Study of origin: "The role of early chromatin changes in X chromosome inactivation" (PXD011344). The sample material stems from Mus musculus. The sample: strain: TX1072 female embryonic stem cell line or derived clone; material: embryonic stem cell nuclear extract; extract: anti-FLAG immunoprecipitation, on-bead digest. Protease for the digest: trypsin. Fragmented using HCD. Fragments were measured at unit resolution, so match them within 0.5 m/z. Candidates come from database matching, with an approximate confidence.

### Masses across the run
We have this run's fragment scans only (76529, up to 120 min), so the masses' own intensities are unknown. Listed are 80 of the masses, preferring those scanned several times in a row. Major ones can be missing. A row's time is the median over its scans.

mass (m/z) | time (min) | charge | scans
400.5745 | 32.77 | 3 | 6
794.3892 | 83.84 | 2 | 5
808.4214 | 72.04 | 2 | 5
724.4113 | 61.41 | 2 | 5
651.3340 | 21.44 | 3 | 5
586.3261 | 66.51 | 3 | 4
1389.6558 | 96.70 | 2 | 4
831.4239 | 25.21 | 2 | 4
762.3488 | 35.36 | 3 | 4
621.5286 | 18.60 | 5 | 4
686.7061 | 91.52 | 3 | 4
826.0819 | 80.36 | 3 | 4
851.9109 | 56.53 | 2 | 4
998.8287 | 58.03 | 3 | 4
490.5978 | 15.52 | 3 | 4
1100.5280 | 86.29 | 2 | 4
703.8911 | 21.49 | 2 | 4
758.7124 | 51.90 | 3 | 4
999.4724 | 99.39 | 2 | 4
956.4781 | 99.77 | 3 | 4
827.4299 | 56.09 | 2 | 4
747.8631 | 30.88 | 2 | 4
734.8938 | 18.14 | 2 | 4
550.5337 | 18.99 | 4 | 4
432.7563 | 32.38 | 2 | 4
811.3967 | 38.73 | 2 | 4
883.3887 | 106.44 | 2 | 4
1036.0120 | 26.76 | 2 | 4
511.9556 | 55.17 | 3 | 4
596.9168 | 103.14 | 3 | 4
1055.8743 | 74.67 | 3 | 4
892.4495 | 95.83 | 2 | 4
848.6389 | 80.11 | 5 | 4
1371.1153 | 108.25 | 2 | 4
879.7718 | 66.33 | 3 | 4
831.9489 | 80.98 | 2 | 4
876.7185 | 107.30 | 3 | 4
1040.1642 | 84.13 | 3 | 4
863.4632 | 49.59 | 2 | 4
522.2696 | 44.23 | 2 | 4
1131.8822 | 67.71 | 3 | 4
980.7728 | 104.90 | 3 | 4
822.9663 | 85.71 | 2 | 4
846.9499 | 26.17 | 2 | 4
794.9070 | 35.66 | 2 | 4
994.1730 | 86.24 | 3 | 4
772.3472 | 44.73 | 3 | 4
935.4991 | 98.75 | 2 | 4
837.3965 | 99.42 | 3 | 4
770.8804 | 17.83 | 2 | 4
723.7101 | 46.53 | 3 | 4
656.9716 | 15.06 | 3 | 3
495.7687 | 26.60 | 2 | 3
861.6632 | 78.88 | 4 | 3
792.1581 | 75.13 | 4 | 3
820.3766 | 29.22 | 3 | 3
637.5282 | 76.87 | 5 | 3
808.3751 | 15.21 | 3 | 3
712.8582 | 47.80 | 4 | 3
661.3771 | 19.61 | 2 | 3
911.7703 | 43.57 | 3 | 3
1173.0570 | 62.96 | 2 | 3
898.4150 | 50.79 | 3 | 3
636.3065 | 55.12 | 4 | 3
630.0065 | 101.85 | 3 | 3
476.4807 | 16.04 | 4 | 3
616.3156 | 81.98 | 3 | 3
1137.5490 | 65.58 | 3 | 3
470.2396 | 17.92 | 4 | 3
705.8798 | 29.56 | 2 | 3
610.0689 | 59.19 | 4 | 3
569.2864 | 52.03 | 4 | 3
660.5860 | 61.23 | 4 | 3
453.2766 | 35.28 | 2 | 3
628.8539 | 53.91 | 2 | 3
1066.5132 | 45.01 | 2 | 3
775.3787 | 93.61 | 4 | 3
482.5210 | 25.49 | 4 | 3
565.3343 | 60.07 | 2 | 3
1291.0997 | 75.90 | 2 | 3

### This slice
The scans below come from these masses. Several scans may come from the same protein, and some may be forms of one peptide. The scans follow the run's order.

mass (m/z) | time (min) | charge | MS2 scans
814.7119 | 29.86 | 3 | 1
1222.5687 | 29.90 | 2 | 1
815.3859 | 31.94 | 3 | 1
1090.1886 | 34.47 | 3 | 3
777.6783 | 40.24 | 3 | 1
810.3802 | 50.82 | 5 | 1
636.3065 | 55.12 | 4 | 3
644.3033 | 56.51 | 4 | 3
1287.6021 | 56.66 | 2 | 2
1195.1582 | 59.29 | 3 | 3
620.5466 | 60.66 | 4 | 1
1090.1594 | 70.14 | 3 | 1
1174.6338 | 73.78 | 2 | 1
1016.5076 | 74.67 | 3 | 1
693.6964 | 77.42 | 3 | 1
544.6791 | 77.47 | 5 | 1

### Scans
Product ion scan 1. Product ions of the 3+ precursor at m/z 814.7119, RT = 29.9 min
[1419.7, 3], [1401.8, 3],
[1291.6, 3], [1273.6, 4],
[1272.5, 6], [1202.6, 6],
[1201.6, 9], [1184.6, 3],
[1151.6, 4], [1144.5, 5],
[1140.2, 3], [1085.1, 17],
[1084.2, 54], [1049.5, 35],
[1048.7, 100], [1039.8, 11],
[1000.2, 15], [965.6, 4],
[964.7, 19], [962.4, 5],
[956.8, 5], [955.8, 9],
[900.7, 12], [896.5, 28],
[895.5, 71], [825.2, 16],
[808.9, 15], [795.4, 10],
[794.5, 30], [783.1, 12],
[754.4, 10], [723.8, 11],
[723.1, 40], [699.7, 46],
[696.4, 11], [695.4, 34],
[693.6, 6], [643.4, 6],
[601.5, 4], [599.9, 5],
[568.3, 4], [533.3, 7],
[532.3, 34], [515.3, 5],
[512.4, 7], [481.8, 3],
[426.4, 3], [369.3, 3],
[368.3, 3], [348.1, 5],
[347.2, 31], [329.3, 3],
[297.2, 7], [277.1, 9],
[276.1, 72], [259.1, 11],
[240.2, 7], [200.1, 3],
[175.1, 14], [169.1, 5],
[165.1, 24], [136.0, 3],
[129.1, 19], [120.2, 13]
Shortlist:
  FQAPAKESCVECQKTVYPM[Oxidation]E[Dehydrated]R	25%
  FQAPAKESCVE[Dehydrated]CQKTVYPM[Oxidation]ER	5%
  something else	70%
Too few site-determining ions to place the modification firmly.
Identified fragments (first sequence): 120.2 -> Imm-F, 136.0 -> Imm-Y, 175.1 -> y_1, 259.1 -> b_2-NH3, 276.1 -> b_2, 329.3 -> b_3-H2O, 347.2 -> b_3, 426.4 -> b_4-H2O, 481.8 -> b_9^2+, 515.3 -> b_5, 643.4 -> b_6, 699.7 -> y_18^3+, 723.1 -> y_19^3+, 754.4 -> b_7-H2O, 808.9 -> prec-H2O^3+, 900.7 -> y_15^2+, 955.8 -> y_16-H2O^2+ or y_16-NH3^2+, 962.4 -> b_9, 964.7 -> y_16^2+, 1000.2 -> y_17^2+, 1048.7 -> y_18^2+, 1084.2 -> y_19^2+

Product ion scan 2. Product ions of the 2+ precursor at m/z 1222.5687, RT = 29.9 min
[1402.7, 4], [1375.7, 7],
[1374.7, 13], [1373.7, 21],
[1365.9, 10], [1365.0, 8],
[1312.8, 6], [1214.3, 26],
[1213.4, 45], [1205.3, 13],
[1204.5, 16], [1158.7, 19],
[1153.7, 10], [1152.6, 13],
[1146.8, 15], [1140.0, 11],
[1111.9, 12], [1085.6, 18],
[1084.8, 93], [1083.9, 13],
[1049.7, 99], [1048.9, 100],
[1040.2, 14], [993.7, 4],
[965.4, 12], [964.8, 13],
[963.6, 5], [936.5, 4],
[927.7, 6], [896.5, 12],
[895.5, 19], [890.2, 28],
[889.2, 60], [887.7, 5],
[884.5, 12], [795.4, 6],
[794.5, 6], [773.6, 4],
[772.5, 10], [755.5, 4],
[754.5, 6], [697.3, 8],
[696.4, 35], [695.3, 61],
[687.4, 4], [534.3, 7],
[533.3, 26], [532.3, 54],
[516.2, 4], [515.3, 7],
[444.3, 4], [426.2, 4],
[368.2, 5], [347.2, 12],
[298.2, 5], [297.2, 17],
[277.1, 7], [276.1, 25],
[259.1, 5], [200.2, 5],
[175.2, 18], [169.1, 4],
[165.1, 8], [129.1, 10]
Shortlist:
  FQAPAKESCVECQKTVYPMER	99%
Identified fragments: 175.2 -> y_1, 259.1 -> b_2-NH3, 276.1 -> b_2, 347.2 -> b_3, 426.2 -> b_4-H2O, 444.3 -> b_4, 532.3 -> y_4, 695.3 -> y_5, 696.4 -> y_5 isotope, 754.5 -> b_7-H2O, 772.5 -> b_7, 773.6 -> b_7 isotope, 794.5 -> y_6, 895.5 -> y_7, 896.5 -> y_7 isotope, 965.4 -> y_16^2+, 1049.7 -> y_18^2+, 1084.8 -> y_19^2+, 1213.4 -> prec-H2O^2+

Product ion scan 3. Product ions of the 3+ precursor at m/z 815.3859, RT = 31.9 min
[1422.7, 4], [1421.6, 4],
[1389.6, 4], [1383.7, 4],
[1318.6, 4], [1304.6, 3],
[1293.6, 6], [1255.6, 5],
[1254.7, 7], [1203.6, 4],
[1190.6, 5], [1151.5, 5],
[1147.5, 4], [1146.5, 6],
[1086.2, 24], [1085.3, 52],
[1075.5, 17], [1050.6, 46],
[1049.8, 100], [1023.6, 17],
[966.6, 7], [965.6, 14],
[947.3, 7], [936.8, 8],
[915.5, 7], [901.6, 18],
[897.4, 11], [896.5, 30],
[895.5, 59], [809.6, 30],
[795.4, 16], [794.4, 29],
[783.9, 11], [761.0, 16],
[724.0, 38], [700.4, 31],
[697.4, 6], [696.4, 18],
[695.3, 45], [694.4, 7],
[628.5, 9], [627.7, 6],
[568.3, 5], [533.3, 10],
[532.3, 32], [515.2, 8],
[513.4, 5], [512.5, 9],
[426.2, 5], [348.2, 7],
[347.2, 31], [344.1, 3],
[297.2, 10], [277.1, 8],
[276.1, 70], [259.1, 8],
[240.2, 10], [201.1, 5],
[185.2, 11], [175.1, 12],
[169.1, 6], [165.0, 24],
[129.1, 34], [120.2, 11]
The same neutral mass as scan 2, in a different charge state, but 2 min later. The peaks in common include scan 2's b_3, y_1, y_4, y_5, y_6, y_7, y_16^2+ and y_18^2+.
Shortlist:
  FQAPAKESCVECQKTVYPMER	99%
Identified fragments: 175.1 -> y_1, 259.1 -> b_2-NH3, 276.1 -> b_2, 347.2 -> b_3, 426.2 -> b_4-H2O, 512.5 -> y_8^2+, 532.3 -> y_4, 533.3 -> y_4 isotope, 627.7 -> y_10^2+, 695.3 -> y_5, 696.4 -> y_5 isotope, 700.4 -> y_18^3+, 724.0 -> y_19^3+, 794.4 -> y_6, 795.4 -> y_6 isotope, 809.6 -> prec-H2O^3+, 895.5 -> y_7, 896.5 -> y_7 isotope, 901.6 -> y_15^2+, 965.6 -> y_16^2+, 1023.6 -> y_8, 1049.8 -> y_18^2+, 1085.3 -> y_19^2+, 1151.5 -> y_9, 1190.6 -> b_11, 1254.7 -> y_10, 1255.6 -> y_10 isotope, 1293.6 -> b_12, 1383.7 -> y_11, 1421.6 -> b_13, 1422.7 -> b_13 isotope

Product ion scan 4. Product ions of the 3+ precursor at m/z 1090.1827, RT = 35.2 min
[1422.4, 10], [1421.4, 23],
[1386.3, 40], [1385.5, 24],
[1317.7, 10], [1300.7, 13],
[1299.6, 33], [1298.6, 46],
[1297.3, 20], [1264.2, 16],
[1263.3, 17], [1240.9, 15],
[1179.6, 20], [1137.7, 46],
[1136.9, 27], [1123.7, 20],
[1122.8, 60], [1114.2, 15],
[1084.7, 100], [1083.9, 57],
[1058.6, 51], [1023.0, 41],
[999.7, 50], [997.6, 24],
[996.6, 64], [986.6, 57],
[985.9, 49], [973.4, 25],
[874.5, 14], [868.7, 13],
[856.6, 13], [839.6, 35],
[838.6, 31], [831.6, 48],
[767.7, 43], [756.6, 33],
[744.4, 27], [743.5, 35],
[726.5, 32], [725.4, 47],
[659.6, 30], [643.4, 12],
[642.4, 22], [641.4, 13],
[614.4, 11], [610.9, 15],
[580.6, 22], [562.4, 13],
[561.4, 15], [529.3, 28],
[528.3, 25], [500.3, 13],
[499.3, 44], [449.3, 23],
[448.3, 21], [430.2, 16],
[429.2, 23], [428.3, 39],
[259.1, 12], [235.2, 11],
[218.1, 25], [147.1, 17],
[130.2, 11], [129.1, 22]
Shortlist:
  SDNEETLGRPAQPPN[Deamidated]AGESPHSPGVEDAPIAK	80%
  SDN[Deamidated]EETLGRPAQPPNAGESPHSPGVEDAPIAK	5%
  something else	15%
Too few site-determining ions to place the modification firmly.
Identified fragments (first sequence): 129.1 -> y_1-H2O, 147.1 -> y_1, 218.1 -> y_2, 428.3 -> y_4, 499.3 -> y_5, 500.3 -> y_5 isotope, 610.9 -> y_12^2+, 614.4 -> y_6, 659.6 -> y_13^2+, 725.4 -> y_7-H2O, 743.5 -> y_7, 756.6 -> y_23^3+, 767.7 -> y_15^2+, 831.6 -> y_17^2+, 868.7 -> b_17^2+, 985.9 -> y_20^2+, 996.6 -> y_10, 997.6 -> y_10 isotope, 1023.0 -> y_30^3+, 1136.9 -> b_22^2+, 1240.9 -> y_25^2+, 1297.3 -> y_26^2+, 1298.6 -> b_12, 1299.6 -> b_12 isotope, 1317.7 -> y_13, 1385.5 -> b_27^2+, 1421.4 -> b_28^2+

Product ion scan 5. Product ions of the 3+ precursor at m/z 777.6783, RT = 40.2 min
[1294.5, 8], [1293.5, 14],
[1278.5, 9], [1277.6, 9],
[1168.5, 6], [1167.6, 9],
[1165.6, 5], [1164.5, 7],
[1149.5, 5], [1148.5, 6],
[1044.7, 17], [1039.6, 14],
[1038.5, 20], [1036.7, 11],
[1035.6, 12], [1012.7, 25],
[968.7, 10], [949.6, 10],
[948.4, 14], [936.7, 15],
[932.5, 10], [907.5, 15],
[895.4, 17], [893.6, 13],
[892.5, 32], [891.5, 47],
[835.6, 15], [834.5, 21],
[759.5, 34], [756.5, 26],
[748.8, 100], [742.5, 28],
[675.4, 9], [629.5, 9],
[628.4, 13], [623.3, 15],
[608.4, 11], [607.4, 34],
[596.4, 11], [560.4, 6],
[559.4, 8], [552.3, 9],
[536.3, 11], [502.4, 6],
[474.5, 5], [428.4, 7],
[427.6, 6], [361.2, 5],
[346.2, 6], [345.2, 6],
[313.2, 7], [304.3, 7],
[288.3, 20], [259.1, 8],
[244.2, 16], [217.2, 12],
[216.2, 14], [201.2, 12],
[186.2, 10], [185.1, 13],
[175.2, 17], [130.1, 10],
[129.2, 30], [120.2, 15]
Shortlist:
  KGW[Oxidation]SESEQSEEFGGGIATMER	65%
  something else	35%
Identified fragments: 120.2 -> Imm-F, 175.2 -> y_1, 346.2 -> b_6^2+, 536.3 -> y_4, 607.4 -> y_5, 608.4 -> y_5 isotope, 756.5 -> y_14^2+, 759.5 -> y_7-H2O, 834.5 -> y_8, 891.5 -> y_9, 892.5 -> y_9 isotope, 948.4 -> b_8, 949.6 -> b_8 isotope, 1035.6 -> b_9, 1038.5 -> y_10, 1039.6 -> y_10 isotope, 1164.5 -> b_10, 1165.6 -> b_10 isotope, 1167.6 -> y_11, 1168.5 -> y_11 isotope, 1293.5 -> b_11, 1294.5 -> b_11 isotope

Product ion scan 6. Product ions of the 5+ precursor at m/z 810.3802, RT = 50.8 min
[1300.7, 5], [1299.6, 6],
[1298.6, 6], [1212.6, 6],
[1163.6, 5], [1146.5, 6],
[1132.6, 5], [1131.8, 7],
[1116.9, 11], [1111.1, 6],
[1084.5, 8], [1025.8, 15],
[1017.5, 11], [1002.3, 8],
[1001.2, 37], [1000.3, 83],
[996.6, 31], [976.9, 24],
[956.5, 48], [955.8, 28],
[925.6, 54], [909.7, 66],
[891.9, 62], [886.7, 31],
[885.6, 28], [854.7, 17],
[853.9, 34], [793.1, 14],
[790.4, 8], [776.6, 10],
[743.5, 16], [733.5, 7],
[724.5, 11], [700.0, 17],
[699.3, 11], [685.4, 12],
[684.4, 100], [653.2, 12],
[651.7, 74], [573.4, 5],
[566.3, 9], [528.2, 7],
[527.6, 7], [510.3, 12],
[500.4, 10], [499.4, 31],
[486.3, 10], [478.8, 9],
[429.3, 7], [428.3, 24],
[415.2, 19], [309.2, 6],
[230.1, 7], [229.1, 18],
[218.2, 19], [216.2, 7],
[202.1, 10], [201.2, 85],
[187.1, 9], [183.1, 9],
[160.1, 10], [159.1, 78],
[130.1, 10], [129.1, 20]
Shortlist:
  DLWASKSDNEETLGRPAQPPNAGESPHS[Phospho]PGVEDAPIAK	75%
  DLWASKSDNEETLGRPAQPPNAGES[Phospho]PHSPGVEDAPIAK	15%
Too few site-determining ions to place the modification firmly.
Identified fragments (first sequence): 129.1 -> y_1-H2O, 159.1 -> Imm-W, 201.2 -> a_2, 218.2 -> y_2, 229.1 -> b_2, 415.2 -> b_3, 428.3 -> y_4, 429.3 -> y_4 isotope, 486.3 -> b_4, 499.4 -> y_5, 500.4 -> y_5 isotope, 573.4 -> b_5, 651.7 -> y_19^3+ or y_20-H3PO4^3+, 684.4 -> y_20^3+ or b_6-NH3, 743.5 -> y_7, 853.9 -> y_25^3+, 925.6 -> y_27^3+, 976.9 -> y_19^2+, 996.6 -> y_10, 1000.3 -> b_18^2+, 1017.5 -> b_9, 1025.8 -> y_20^2+, 1163.6 -> y_11, 1299.6 -> y_13-H3PO4

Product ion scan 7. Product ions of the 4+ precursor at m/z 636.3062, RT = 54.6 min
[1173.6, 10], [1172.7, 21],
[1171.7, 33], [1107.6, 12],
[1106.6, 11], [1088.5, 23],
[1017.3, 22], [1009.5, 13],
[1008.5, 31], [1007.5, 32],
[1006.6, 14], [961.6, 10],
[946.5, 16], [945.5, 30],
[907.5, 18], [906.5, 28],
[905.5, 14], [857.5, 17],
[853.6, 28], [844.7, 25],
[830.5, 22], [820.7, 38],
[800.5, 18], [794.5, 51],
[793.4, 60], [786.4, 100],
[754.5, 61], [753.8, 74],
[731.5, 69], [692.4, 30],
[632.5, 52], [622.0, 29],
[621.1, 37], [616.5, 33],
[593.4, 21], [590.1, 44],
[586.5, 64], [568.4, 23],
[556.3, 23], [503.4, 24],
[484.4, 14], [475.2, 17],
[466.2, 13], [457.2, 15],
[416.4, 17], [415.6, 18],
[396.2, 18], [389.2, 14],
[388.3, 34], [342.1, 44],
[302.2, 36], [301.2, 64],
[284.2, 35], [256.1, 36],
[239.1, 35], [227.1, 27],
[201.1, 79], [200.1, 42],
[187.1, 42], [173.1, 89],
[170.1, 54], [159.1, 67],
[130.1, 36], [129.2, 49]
Shortlist:
  WPPEDDVCKTEAPEDVDLDLKK	99%
Identified fragments: 129.2 -> y_1-H2O, 159.1 -> Imm-W, 256.1 -> a_2, 284.2 -> b_2, 388.3 -> y_3, 503.4 -> y_4, 586.5 -> b_10^2+ or y_10^2+, 616.5 -> y_5, 731.5 -> y_6, 753.8 -> y_20^3+, 786.4 -> y_21^3+, 830.5 -> y_7, 906.5 -> b_16^2+, 945.5 -> y_8, 946.5 -> y_8 isotope, 1017.3 -> y_18^2+, 1171.7 -> y_10, 1172.7 -> y_10 isotope

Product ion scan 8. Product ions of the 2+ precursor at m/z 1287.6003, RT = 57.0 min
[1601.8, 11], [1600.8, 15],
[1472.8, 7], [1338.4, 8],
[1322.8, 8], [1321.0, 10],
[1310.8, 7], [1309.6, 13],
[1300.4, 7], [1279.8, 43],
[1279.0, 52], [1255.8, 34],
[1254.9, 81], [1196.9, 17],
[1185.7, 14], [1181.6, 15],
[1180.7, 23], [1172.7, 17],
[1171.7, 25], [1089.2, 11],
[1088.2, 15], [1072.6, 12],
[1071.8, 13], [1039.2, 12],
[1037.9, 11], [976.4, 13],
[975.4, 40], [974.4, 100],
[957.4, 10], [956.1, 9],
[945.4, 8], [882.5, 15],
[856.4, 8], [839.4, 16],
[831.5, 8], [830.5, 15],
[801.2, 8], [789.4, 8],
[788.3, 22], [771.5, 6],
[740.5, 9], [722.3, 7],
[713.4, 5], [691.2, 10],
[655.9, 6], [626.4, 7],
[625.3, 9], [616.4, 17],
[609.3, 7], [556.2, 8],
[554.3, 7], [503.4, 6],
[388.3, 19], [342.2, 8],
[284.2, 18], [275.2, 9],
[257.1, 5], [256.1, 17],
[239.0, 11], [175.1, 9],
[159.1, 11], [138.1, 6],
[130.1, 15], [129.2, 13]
Relative to scan 7, the neutral mass is about 31.99 Da heavier. The peaks in common include that scan's b_2, y_3, y_4, y_5, y_7, y_8 and y_10.
Shortlist:
  WPPEDDVC[Dioxidation]KTEAPEDVDLDLKK	90%
Identified fragments: 129.2 -> y_1-H2O, 130.1 -> y_1-NH3, 256.1 -> a_2, 275.2 -> y_2, 284.2 -> b_2, 388.3 -> y_3, 503.4 -> y_4, 616.4 -> y_5, 625.3 -> b_5, 713.4 -> y_6-H2O, 722.3 -> b_6-H2O, 740.5 -> b_6, 801.2 -> y_14^2+, 830.5 -> y_7, 831.5 -> y_7 isotope, 839.4 -> b_7, 945.4 -> y_8, 957.4 -> b_8-NH3, 974.4 -> b_8, 975.4 -> b_8 isotope, 1171.7 -> y_10, 1172.7 -> y_10 isotope, 1185.7 -> y_21-H2O^2+ or b_10-H2O, 1279.0 -> prec-H2O^2+, 1472.8 -> y_13, 1600.8 -> y_14, 1601.8 -> y_14 isotope

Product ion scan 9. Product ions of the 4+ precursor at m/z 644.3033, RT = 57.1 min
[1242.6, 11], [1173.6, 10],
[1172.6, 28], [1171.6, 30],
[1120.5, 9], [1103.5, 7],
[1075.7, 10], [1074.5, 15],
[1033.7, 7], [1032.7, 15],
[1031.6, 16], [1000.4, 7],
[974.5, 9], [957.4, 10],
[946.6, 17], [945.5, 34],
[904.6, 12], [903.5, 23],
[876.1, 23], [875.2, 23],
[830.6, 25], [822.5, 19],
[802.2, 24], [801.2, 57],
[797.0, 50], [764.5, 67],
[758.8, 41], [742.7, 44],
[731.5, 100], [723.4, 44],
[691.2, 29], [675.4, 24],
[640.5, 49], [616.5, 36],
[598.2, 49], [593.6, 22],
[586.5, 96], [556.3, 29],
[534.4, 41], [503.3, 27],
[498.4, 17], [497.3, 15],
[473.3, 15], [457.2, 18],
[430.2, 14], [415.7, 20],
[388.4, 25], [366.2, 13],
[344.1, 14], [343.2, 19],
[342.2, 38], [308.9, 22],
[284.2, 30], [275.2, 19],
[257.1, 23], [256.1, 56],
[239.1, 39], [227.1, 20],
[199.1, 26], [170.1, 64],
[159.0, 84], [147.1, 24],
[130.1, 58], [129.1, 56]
The same neutral mass as scan 8, in a different charge state and at about the same time. Shared peaks include that scan's y_2, y_3, y_4, y_5, y_7, y_8, y_10 and y_14^2+.
Shortlist:
  WPPEDDVC[Dioxidation]KTEAPEDVDLDLKK	85%
  something else	15%
Identified fragments: 129.1 -> y_1-H2O, 130.1 -> y_1-NH3, 147.1 -> y_1, 159.0 -> Imm-W, 256.1 -> a_2, 275.2 -> y_2, 284.2 -> b_2, 308.9 -> y_5^2+, 366.2 -> y_6^2+, 388.4 -> y_3, 473.3 -> y_8^2+, 503.3 -> y_4, 534.4 -> y_14^3+, 586.5 -> y_10^2+, 616.5 -> y_5, 731.5 -> y_6, 764.5 -> y_20^3+, 797.0 -> y_21^3+, 801.2 -> y_14^2+, 830.6 -> y_7, 945.5 -> y_8, 946.6 -> y_8 isotope, 974.5 -> b_8, 1074.5 -> a_9 or y_9, 1171.6 -> y_10, 1172.6 -> y_10 isotope, 1242.6 -> y_11

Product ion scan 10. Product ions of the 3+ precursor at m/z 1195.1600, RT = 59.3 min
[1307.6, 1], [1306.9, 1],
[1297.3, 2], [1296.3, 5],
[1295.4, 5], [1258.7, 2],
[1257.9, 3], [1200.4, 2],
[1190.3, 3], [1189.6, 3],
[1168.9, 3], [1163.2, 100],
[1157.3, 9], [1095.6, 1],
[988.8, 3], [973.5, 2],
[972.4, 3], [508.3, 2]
Shortlist:
  TGYGGGFNERENVEYIEREES[Phospho]DGEYDEFGR	30%
  T[Phospho]GYGGGFNERENVEYIEREESDGEYDEFGR	10%
  TGY[Phospho]GGGFNERENVEYIEREESDGEYDEFGR	10%
  TGYGGGFNERENVEY[Phospho]IEREESDGEYDEFGR	5%
  something else	45%
Too few site-determining ions to place the modification firmly.
Identified fragments (first sequence): 508.3 -> y_4, 972.4 -> y_8, 973.5 -> y_8 isotope, 988.8 -> y_16-H3PO4^2+, 1257.9 -> b_22-H3PO4^2+

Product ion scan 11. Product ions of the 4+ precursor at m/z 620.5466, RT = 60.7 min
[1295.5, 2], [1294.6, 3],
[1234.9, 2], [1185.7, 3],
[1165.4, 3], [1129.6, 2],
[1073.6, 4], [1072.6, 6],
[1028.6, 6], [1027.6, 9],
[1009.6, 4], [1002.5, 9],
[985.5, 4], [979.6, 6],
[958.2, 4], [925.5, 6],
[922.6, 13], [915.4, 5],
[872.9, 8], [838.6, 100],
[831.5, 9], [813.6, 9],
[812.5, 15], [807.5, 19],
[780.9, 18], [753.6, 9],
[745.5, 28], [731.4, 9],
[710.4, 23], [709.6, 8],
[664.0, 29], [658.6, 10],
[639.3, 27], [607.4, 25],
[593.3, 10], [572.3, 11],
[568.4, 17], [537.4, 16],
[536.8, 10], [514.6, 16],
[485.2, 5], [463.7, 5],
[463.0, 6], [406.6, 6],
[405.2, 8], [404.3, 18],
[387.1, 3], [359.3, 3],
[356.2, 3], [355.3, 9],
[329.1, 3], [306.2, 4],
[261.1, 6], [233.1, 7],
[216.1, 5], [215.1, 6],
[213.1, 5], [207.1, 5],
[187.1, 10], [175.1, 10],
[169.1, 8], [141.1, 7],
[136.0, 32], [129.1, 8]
Shortlist:
  ADARQEEDSYEIFICHANVIR	99%
Identified fragments: 136.0 -> Imm-Y, 169.1 -> b_2-H2O, 175.1 -> y_1, 187.1 -> b_2, 355.3 -> y_6^2+, 387.1 -> y_3, 536.8 -> y_9^2+, 572.3 -> y_5, 593.3 -> y_10^2+, 709.6 -> y_6, 812.5 -> y_7, 813.6 -> y_7 isotope, 831.5 -> y_14-H2O^2+, 915.4 -> b_8, 925.5 -> y_8, 985.5 -> b_9-NH3, 1002.5 -> b_9, 1072.6 -> y_9, 1073.6 -> y_9 isotope, 1165.4 -> b_10, 1185.7 -> y_10, 1294.6 -> b_11, 1295.5 -> b_11 isotope

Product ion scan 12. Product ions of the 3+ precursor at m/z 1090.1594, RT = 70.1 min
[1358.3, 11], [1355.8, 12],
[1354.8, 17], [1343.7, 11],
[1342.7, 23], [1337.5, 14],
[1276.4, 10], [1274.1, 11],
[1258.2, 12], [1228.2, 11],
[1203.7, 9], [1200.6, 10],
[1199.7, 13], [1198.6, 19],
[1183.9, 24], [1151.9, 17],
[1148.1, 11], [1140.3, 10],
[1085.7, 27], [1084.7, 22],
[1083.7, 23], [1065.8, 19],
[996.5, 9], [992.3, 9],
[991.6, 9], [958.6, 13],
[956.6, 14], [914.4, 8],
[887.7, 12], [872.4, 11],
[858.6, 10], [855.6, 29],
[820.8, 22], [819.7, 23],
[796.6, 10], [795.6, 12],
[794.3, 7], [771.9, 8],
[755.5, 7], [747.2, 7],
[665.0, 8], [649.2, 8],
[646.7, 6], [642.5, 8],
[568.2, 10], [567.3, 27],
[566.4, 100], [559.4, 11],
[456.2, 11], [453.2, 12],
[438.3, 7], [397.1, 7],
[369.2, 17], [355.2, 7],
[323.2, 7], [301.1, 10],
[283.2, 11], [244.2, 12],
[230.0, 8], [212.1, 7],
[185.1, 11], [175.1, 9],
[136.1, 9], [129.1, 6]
Shortlist:
  QTALNSCGSELNFQDDTFYHSDIDPPQPK as its M+1 isotope	90%
Identified fragments: 129.1 -> y_1-H2O, 136.1 -> Imm-Y, 212.1 -> b_2-H2O, 230.0 -> b_2, 244.2 -> y_2, 283.2 -> b_3-H2O, 301.1 -> b_3, 355.2 -> y_3-NH3, 397.1 -> b_4-NH3, 566.4 -> y_5, 567.3 -> y_5 isotope, 794.3 -> y_7, 914.4 -> y_24^3+, 991.6 -> b_10, 996.5 -> y_9, 1203.7 -> y_20^2+, 1342.7 -> b_24-H2O^2+

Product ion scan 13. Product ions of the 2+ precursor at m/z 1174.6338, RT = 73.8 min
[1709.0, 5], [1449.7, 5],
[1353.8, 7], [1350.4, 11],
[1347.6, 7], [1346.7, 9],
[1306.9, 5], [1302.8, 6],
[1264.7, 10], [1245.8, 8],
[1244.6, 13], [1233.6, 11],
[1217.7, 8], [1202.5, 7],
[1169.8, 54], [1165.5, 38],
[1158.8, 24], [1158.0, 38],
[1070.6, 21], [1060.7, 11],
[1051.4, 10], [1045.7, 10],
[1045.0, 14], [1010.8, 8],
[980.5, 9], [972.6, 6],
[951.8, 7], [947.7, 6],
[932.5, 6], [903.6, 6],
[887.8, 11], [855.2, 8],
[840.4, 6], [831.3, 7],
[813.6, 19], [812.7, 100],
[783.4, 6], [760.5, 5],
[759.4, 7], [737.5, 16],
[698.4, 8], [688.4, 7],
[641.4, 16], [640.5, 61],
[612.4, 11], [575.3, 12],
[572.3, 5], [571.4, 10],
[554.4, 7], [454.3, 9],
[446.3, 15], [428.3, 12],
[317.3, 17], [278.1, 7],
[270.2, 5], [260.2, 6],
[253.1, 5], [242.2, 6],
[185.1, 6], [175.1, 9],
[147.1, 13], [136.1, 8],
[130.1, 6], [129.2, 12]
Shortlist:
  LRIAWPPPAELGGSGSALEEGIK	99%
Identified fragments: 129.2 -> y_1-H2O, 147.1 -> y_1, 253.1 -> b_2-NH3, 260.2 -> y_2, 270.2 -> b_2, 317.3 -> y_3, 428.3 -> y_4-H2O, 446.3 -> y_4, 454.3 -> b_4, 575.3 -> y_5, 612.4 -> a_5, 640.5 -> b_5, 641.4 -> b_5 isotope, 688.4 -> y_6, 737.5 -> b_6, 759.4 -> y_7, 855.2 -> y_18^2+, 887.8 -> b_18^2+, 972.6 -> y_10-H2O, 1165.5 -> prec-H2O^2+, 1217.7 -> y_13, 1244.6 -> b_11, 1245.8 -> b_11 isotope, 1346.7 -> y_14, 1347.6 -> y_14 isotope, 1709.0 -> y_18

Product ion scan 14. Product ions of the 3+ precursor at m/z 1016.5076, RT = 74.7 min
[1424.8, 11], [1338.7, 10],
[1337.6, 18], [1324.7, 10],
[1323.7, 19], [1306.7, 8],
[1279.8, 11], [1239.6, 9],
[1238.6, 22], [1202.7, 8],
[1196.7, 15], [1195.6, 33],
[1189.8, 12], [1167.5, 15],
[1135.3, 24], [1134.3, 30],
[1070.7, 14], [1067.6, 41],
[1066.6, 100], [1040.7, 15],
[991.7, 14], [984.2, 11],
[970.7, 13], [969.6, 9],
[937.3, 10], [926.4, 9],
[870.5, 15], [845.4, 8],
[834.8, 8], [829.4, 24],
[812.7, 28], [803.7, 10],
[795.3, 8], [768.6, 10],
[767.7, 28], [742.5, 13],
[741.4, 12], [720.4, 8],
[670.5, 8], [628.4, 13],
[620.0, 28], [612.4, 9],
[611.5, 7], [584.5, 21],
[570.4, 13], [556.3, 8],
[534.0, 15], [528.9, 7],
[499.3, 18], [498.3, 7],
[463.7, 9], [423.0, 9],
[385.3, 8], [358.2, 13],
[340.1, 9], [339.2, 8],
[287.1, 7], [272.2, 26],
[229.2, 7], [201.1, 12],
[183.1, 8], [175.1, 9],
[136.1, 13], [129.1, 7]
Shortlist:
  VNFHSDEPLQAVTNATQEPVEEINLPR	99%
Identified fragments: 175.1 -> y_1, 272.2 -> y_2, 385.3 -> y_3, 463.7 -> b_8^2+, 498.3 -> b_4, 499.3 -> y_4, 534.0 -> y_9^2+, 584.5 -> b_10^2+, 612.4 -> y_5, 620.0 -> b_11^2+, 741.4 -> y_6, 812.7 -> b_15^2+, 829.4 -> b_7, 870.5 -> y_7, 926.4 -> b_8, 969.6 -> y_8, 991.7 -> b_18^2+, 1066.6 -> y_9, 1067.6 -> y_9 isotope, 1167.5 -> b_10, 1195.6 -> y_10, 1196.7 -> y_10 isotope, 1238.6 -> b_11, 1239.6 -> b_11 isotope, 1306.7 -> y_11-NH3, 1323.7 -> y_11, 1324.7 -> y_11 isotope, 1337.6 -> b_12, 1338.7 -> b_12 isotope, 1424.8 -> y_12

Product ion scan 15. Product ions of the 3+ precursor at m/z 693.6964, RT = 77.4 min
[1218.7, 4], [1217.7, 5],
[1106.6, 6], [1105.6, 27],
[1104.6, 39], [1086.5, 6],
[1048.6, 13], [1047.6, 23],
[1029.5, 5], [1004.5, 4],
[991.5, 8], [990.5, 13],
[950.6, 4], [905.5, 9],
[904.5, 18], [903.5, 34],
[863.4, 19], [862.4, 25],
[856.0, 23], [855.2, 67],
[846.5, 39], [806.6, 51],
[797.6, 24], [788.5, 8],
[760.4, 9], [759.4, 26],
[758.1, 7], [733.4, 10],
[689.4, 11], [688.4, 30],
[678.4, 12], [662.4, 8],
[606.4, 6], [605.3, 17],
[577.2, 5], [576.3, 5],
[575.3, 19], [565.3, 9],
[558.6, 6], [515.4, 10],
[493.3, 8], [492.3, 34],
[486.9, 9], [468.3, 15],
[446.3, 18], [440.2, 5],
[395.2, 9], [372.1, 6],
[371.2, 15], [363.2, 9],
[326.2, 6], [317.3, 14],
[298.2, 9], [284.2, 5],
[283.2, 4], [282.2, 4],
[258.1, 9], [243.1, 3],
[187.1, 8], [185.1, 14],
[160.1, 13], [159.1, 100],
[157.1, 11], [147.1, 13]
Compared with scan 13, the neutral mass is about 269.19 Da lighter. Recurring here: that scan's y_1, y_3, y_4, y_5, y_6, y_7, y_13 and y_18^2+. Shifted by that mass: that scan's b_4 to 185.1 (b_2 here), b_5 to 371.2 (b_3 here), b_6 to 468.3 (b_4 here).
Shortlist:
  IAWPPPAELGGSGSALEEGIK	99%
Identified fragments: 147.1 -> y_1, 157.1 -> a_2, 159.1 -> Imm-W, 185.1 -> b_2, 243.1 -> y_2-NH3, 283.2 -> b_5^2+, 317.3 -> y_3, 371.2 -> b_3, 440.2 -> a_4, 446.3 -> y_4, 468.3 -> b_4, 486.9 -> y_10-H2O^2+, 515.4 -> y_11-H2O^2+, 565.3 -> b_5, 575.3 -> y_5, 576.3 -> y_5 isotope, 662.4 -> b_6, 688.4 -> y_6, 689.4 -> y_6 isotope, 733.4 -> b_7, 758.1 -> y_16^2+, 759.4 -> y_7, 760.4 -> y_7 isotope, 797.6 -> y_17-H2O^2+, 806.6 -> y_17^2+, 846.5 -> y_8, 855.2 -> y_18^2+, 862.4 -> b_8, 903.5 -> y_9, 904.5 -> y_9 isotope, 990.5 -> y_10, 991.5 -> y_10 isotope, 1029.5 -> y_11-H2O, 1047.6 -> y_11, 1048.6 -> y_11 isotope, 1086.5 -> y_12-H2O, 1104.6 -> y_12, 1105.6 -> y_12 isotope, 1217.7 -> y_13, 1218.7 -> y_13 isotope

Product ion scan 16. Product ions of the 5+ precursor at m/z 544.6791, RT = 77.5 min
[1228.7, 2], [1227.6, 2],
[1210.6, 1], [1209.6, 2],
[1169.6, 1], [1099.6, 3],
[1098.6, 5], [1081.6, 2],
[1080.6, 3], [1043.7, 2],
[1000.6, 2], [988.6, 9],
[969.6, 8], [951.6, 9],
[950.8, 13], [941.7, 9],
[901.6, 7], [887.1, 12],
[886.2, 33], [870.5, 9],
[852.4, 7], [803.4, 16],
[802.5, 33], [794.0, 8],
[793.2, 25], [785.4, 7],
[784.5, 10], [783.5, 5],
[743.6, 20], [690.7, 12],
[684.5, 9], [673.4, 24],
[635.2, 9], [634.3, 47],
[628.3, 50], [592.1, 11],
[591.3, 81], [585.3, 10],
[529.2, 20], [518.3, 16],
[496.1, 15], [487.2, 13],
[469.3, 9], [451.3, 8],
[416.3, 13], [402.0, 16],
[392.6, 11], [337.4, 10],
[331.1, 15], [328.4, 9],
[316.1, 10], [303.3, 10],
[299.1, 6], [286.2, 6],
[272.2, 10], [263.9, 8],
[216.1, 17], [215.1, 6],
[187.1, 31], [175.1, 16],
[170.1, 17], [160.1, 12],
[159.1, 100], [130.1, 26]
Shortlist:
  SQDVGFWEGEVVRELSVEEQIKR	99%
Identified fragments: 159.1 -> Imm-W, 175.1 -> y_1, 216.1 -> b_2, 286.2 -> y_2-NH3, 303.3 -> y_2, 331.1 -> b_3, 337.4 -> y_5^2+, 402.0 -> y_6^2+, 416.3 -> y_3, 451.3 -> y_7^2+, 469.3 -> b_5-H2O, 487.2 -> b_5, 496.1 -> y_12^3+, 529.2 -> y_13^3+, 591.3 -> y_15^3+, 634.3 -> b_6, 635.2 -> b_6 isotope, 673.4 -> y_5, 743.6 -> y_12^2+, 793.2 -> y_13^2+, 802.5 -> y_6, 803.4 -> y_6 isotope, 886.2 -> y_15^2+, 901.6 -> y_7, 941.7 -> y_16-H2O^2+, 950.8 -> y_16^2+ or b_17-H2O^2+, 988.6 -> y_8, 1043.7 -> y_17^2+

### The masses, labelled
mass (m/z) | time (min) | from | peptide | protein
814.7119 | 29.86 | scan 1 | FQAPAKESCVECQKTVYPM[Oxidation]E[Dehydrated]R (only a guess) | Lima1, if the peptide is right
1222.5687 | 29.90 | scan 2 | FQAPAKESCVECQKTVYPMER | Lima1
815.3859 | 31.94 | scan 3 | FQAPAKESCVECQKTVYPMER | Lima1
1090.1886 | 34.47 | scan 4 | SDNEETLGRPAQPPN[Deamidated]AGESPHSPGVEDAPIAK (site uncertain) | Lima1
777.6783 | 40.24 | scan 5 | KGW[Oxidation]SESEQSEEFGGGIATMER (uncertain) | Lima1, if the peptide is right
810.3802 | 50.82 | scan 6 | DLWASKSDNEETLGRPAQPPNAGESPHS[Phospho]PGVEDAPIAK (site uncertain) | Lima1
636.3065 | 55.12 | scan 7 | WPPEDDVCKTEAPEDVDLDLKK | Lima1
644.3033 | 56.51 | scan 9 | WPPEDDVC[Dioxidation]KTEAPEDVDLDLKK | Lima1
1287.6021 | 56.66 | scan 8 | WPPEDDVC[Dioxidation]KTEAPEDVDLDLKK | Lima1
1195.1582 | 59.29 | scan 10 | TGYGGGFNERENVEYIEREES[Phospho]DGEYDEFGR (only a guess) | Zranb2, if the peptide is right
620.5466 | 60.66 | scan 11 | ADARQEEDSYEIFICHANVIR | Pgam5
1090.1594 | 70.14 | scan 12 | QTALNSCGSELNFQDDTFYHSDIDPPQPK as its M+1 isotope | Zdbf2
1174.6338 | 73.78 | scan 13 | LRIAWPPPAELGGSGSALEEGIK | Lima1
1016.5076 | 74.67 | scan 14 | VNFHSDEPLQAVTNATQEPVEEINLPR | Zdbf2
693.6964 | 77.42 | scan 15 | IAWPPPAELGGSGSALEEGIK | Lima1
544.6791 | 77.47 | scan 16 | SQDVGFWEGEVVRELSVEEQIKR | Lima1

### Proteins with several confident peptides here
- Scans 2, 3, 4, 6, 7, 8, 9, 13, 15 and 16: 7 peptides of LIM domain and actin-binding protein 1 (Lima1, Q9ERG0). These scans cover residues 380-400, 461-498, 526-548, 554-575 and 720-742 of its 753 residues. Scans 1 and 5 may belong here too.
- Scans 12 and 14: 2 peptides of DBF4-type zinc finger-containing protein 2 homolog (Zdbf2, Q5SS00). These scans cover residues 1302-1328 and 1743-1771 of its 2493 residues.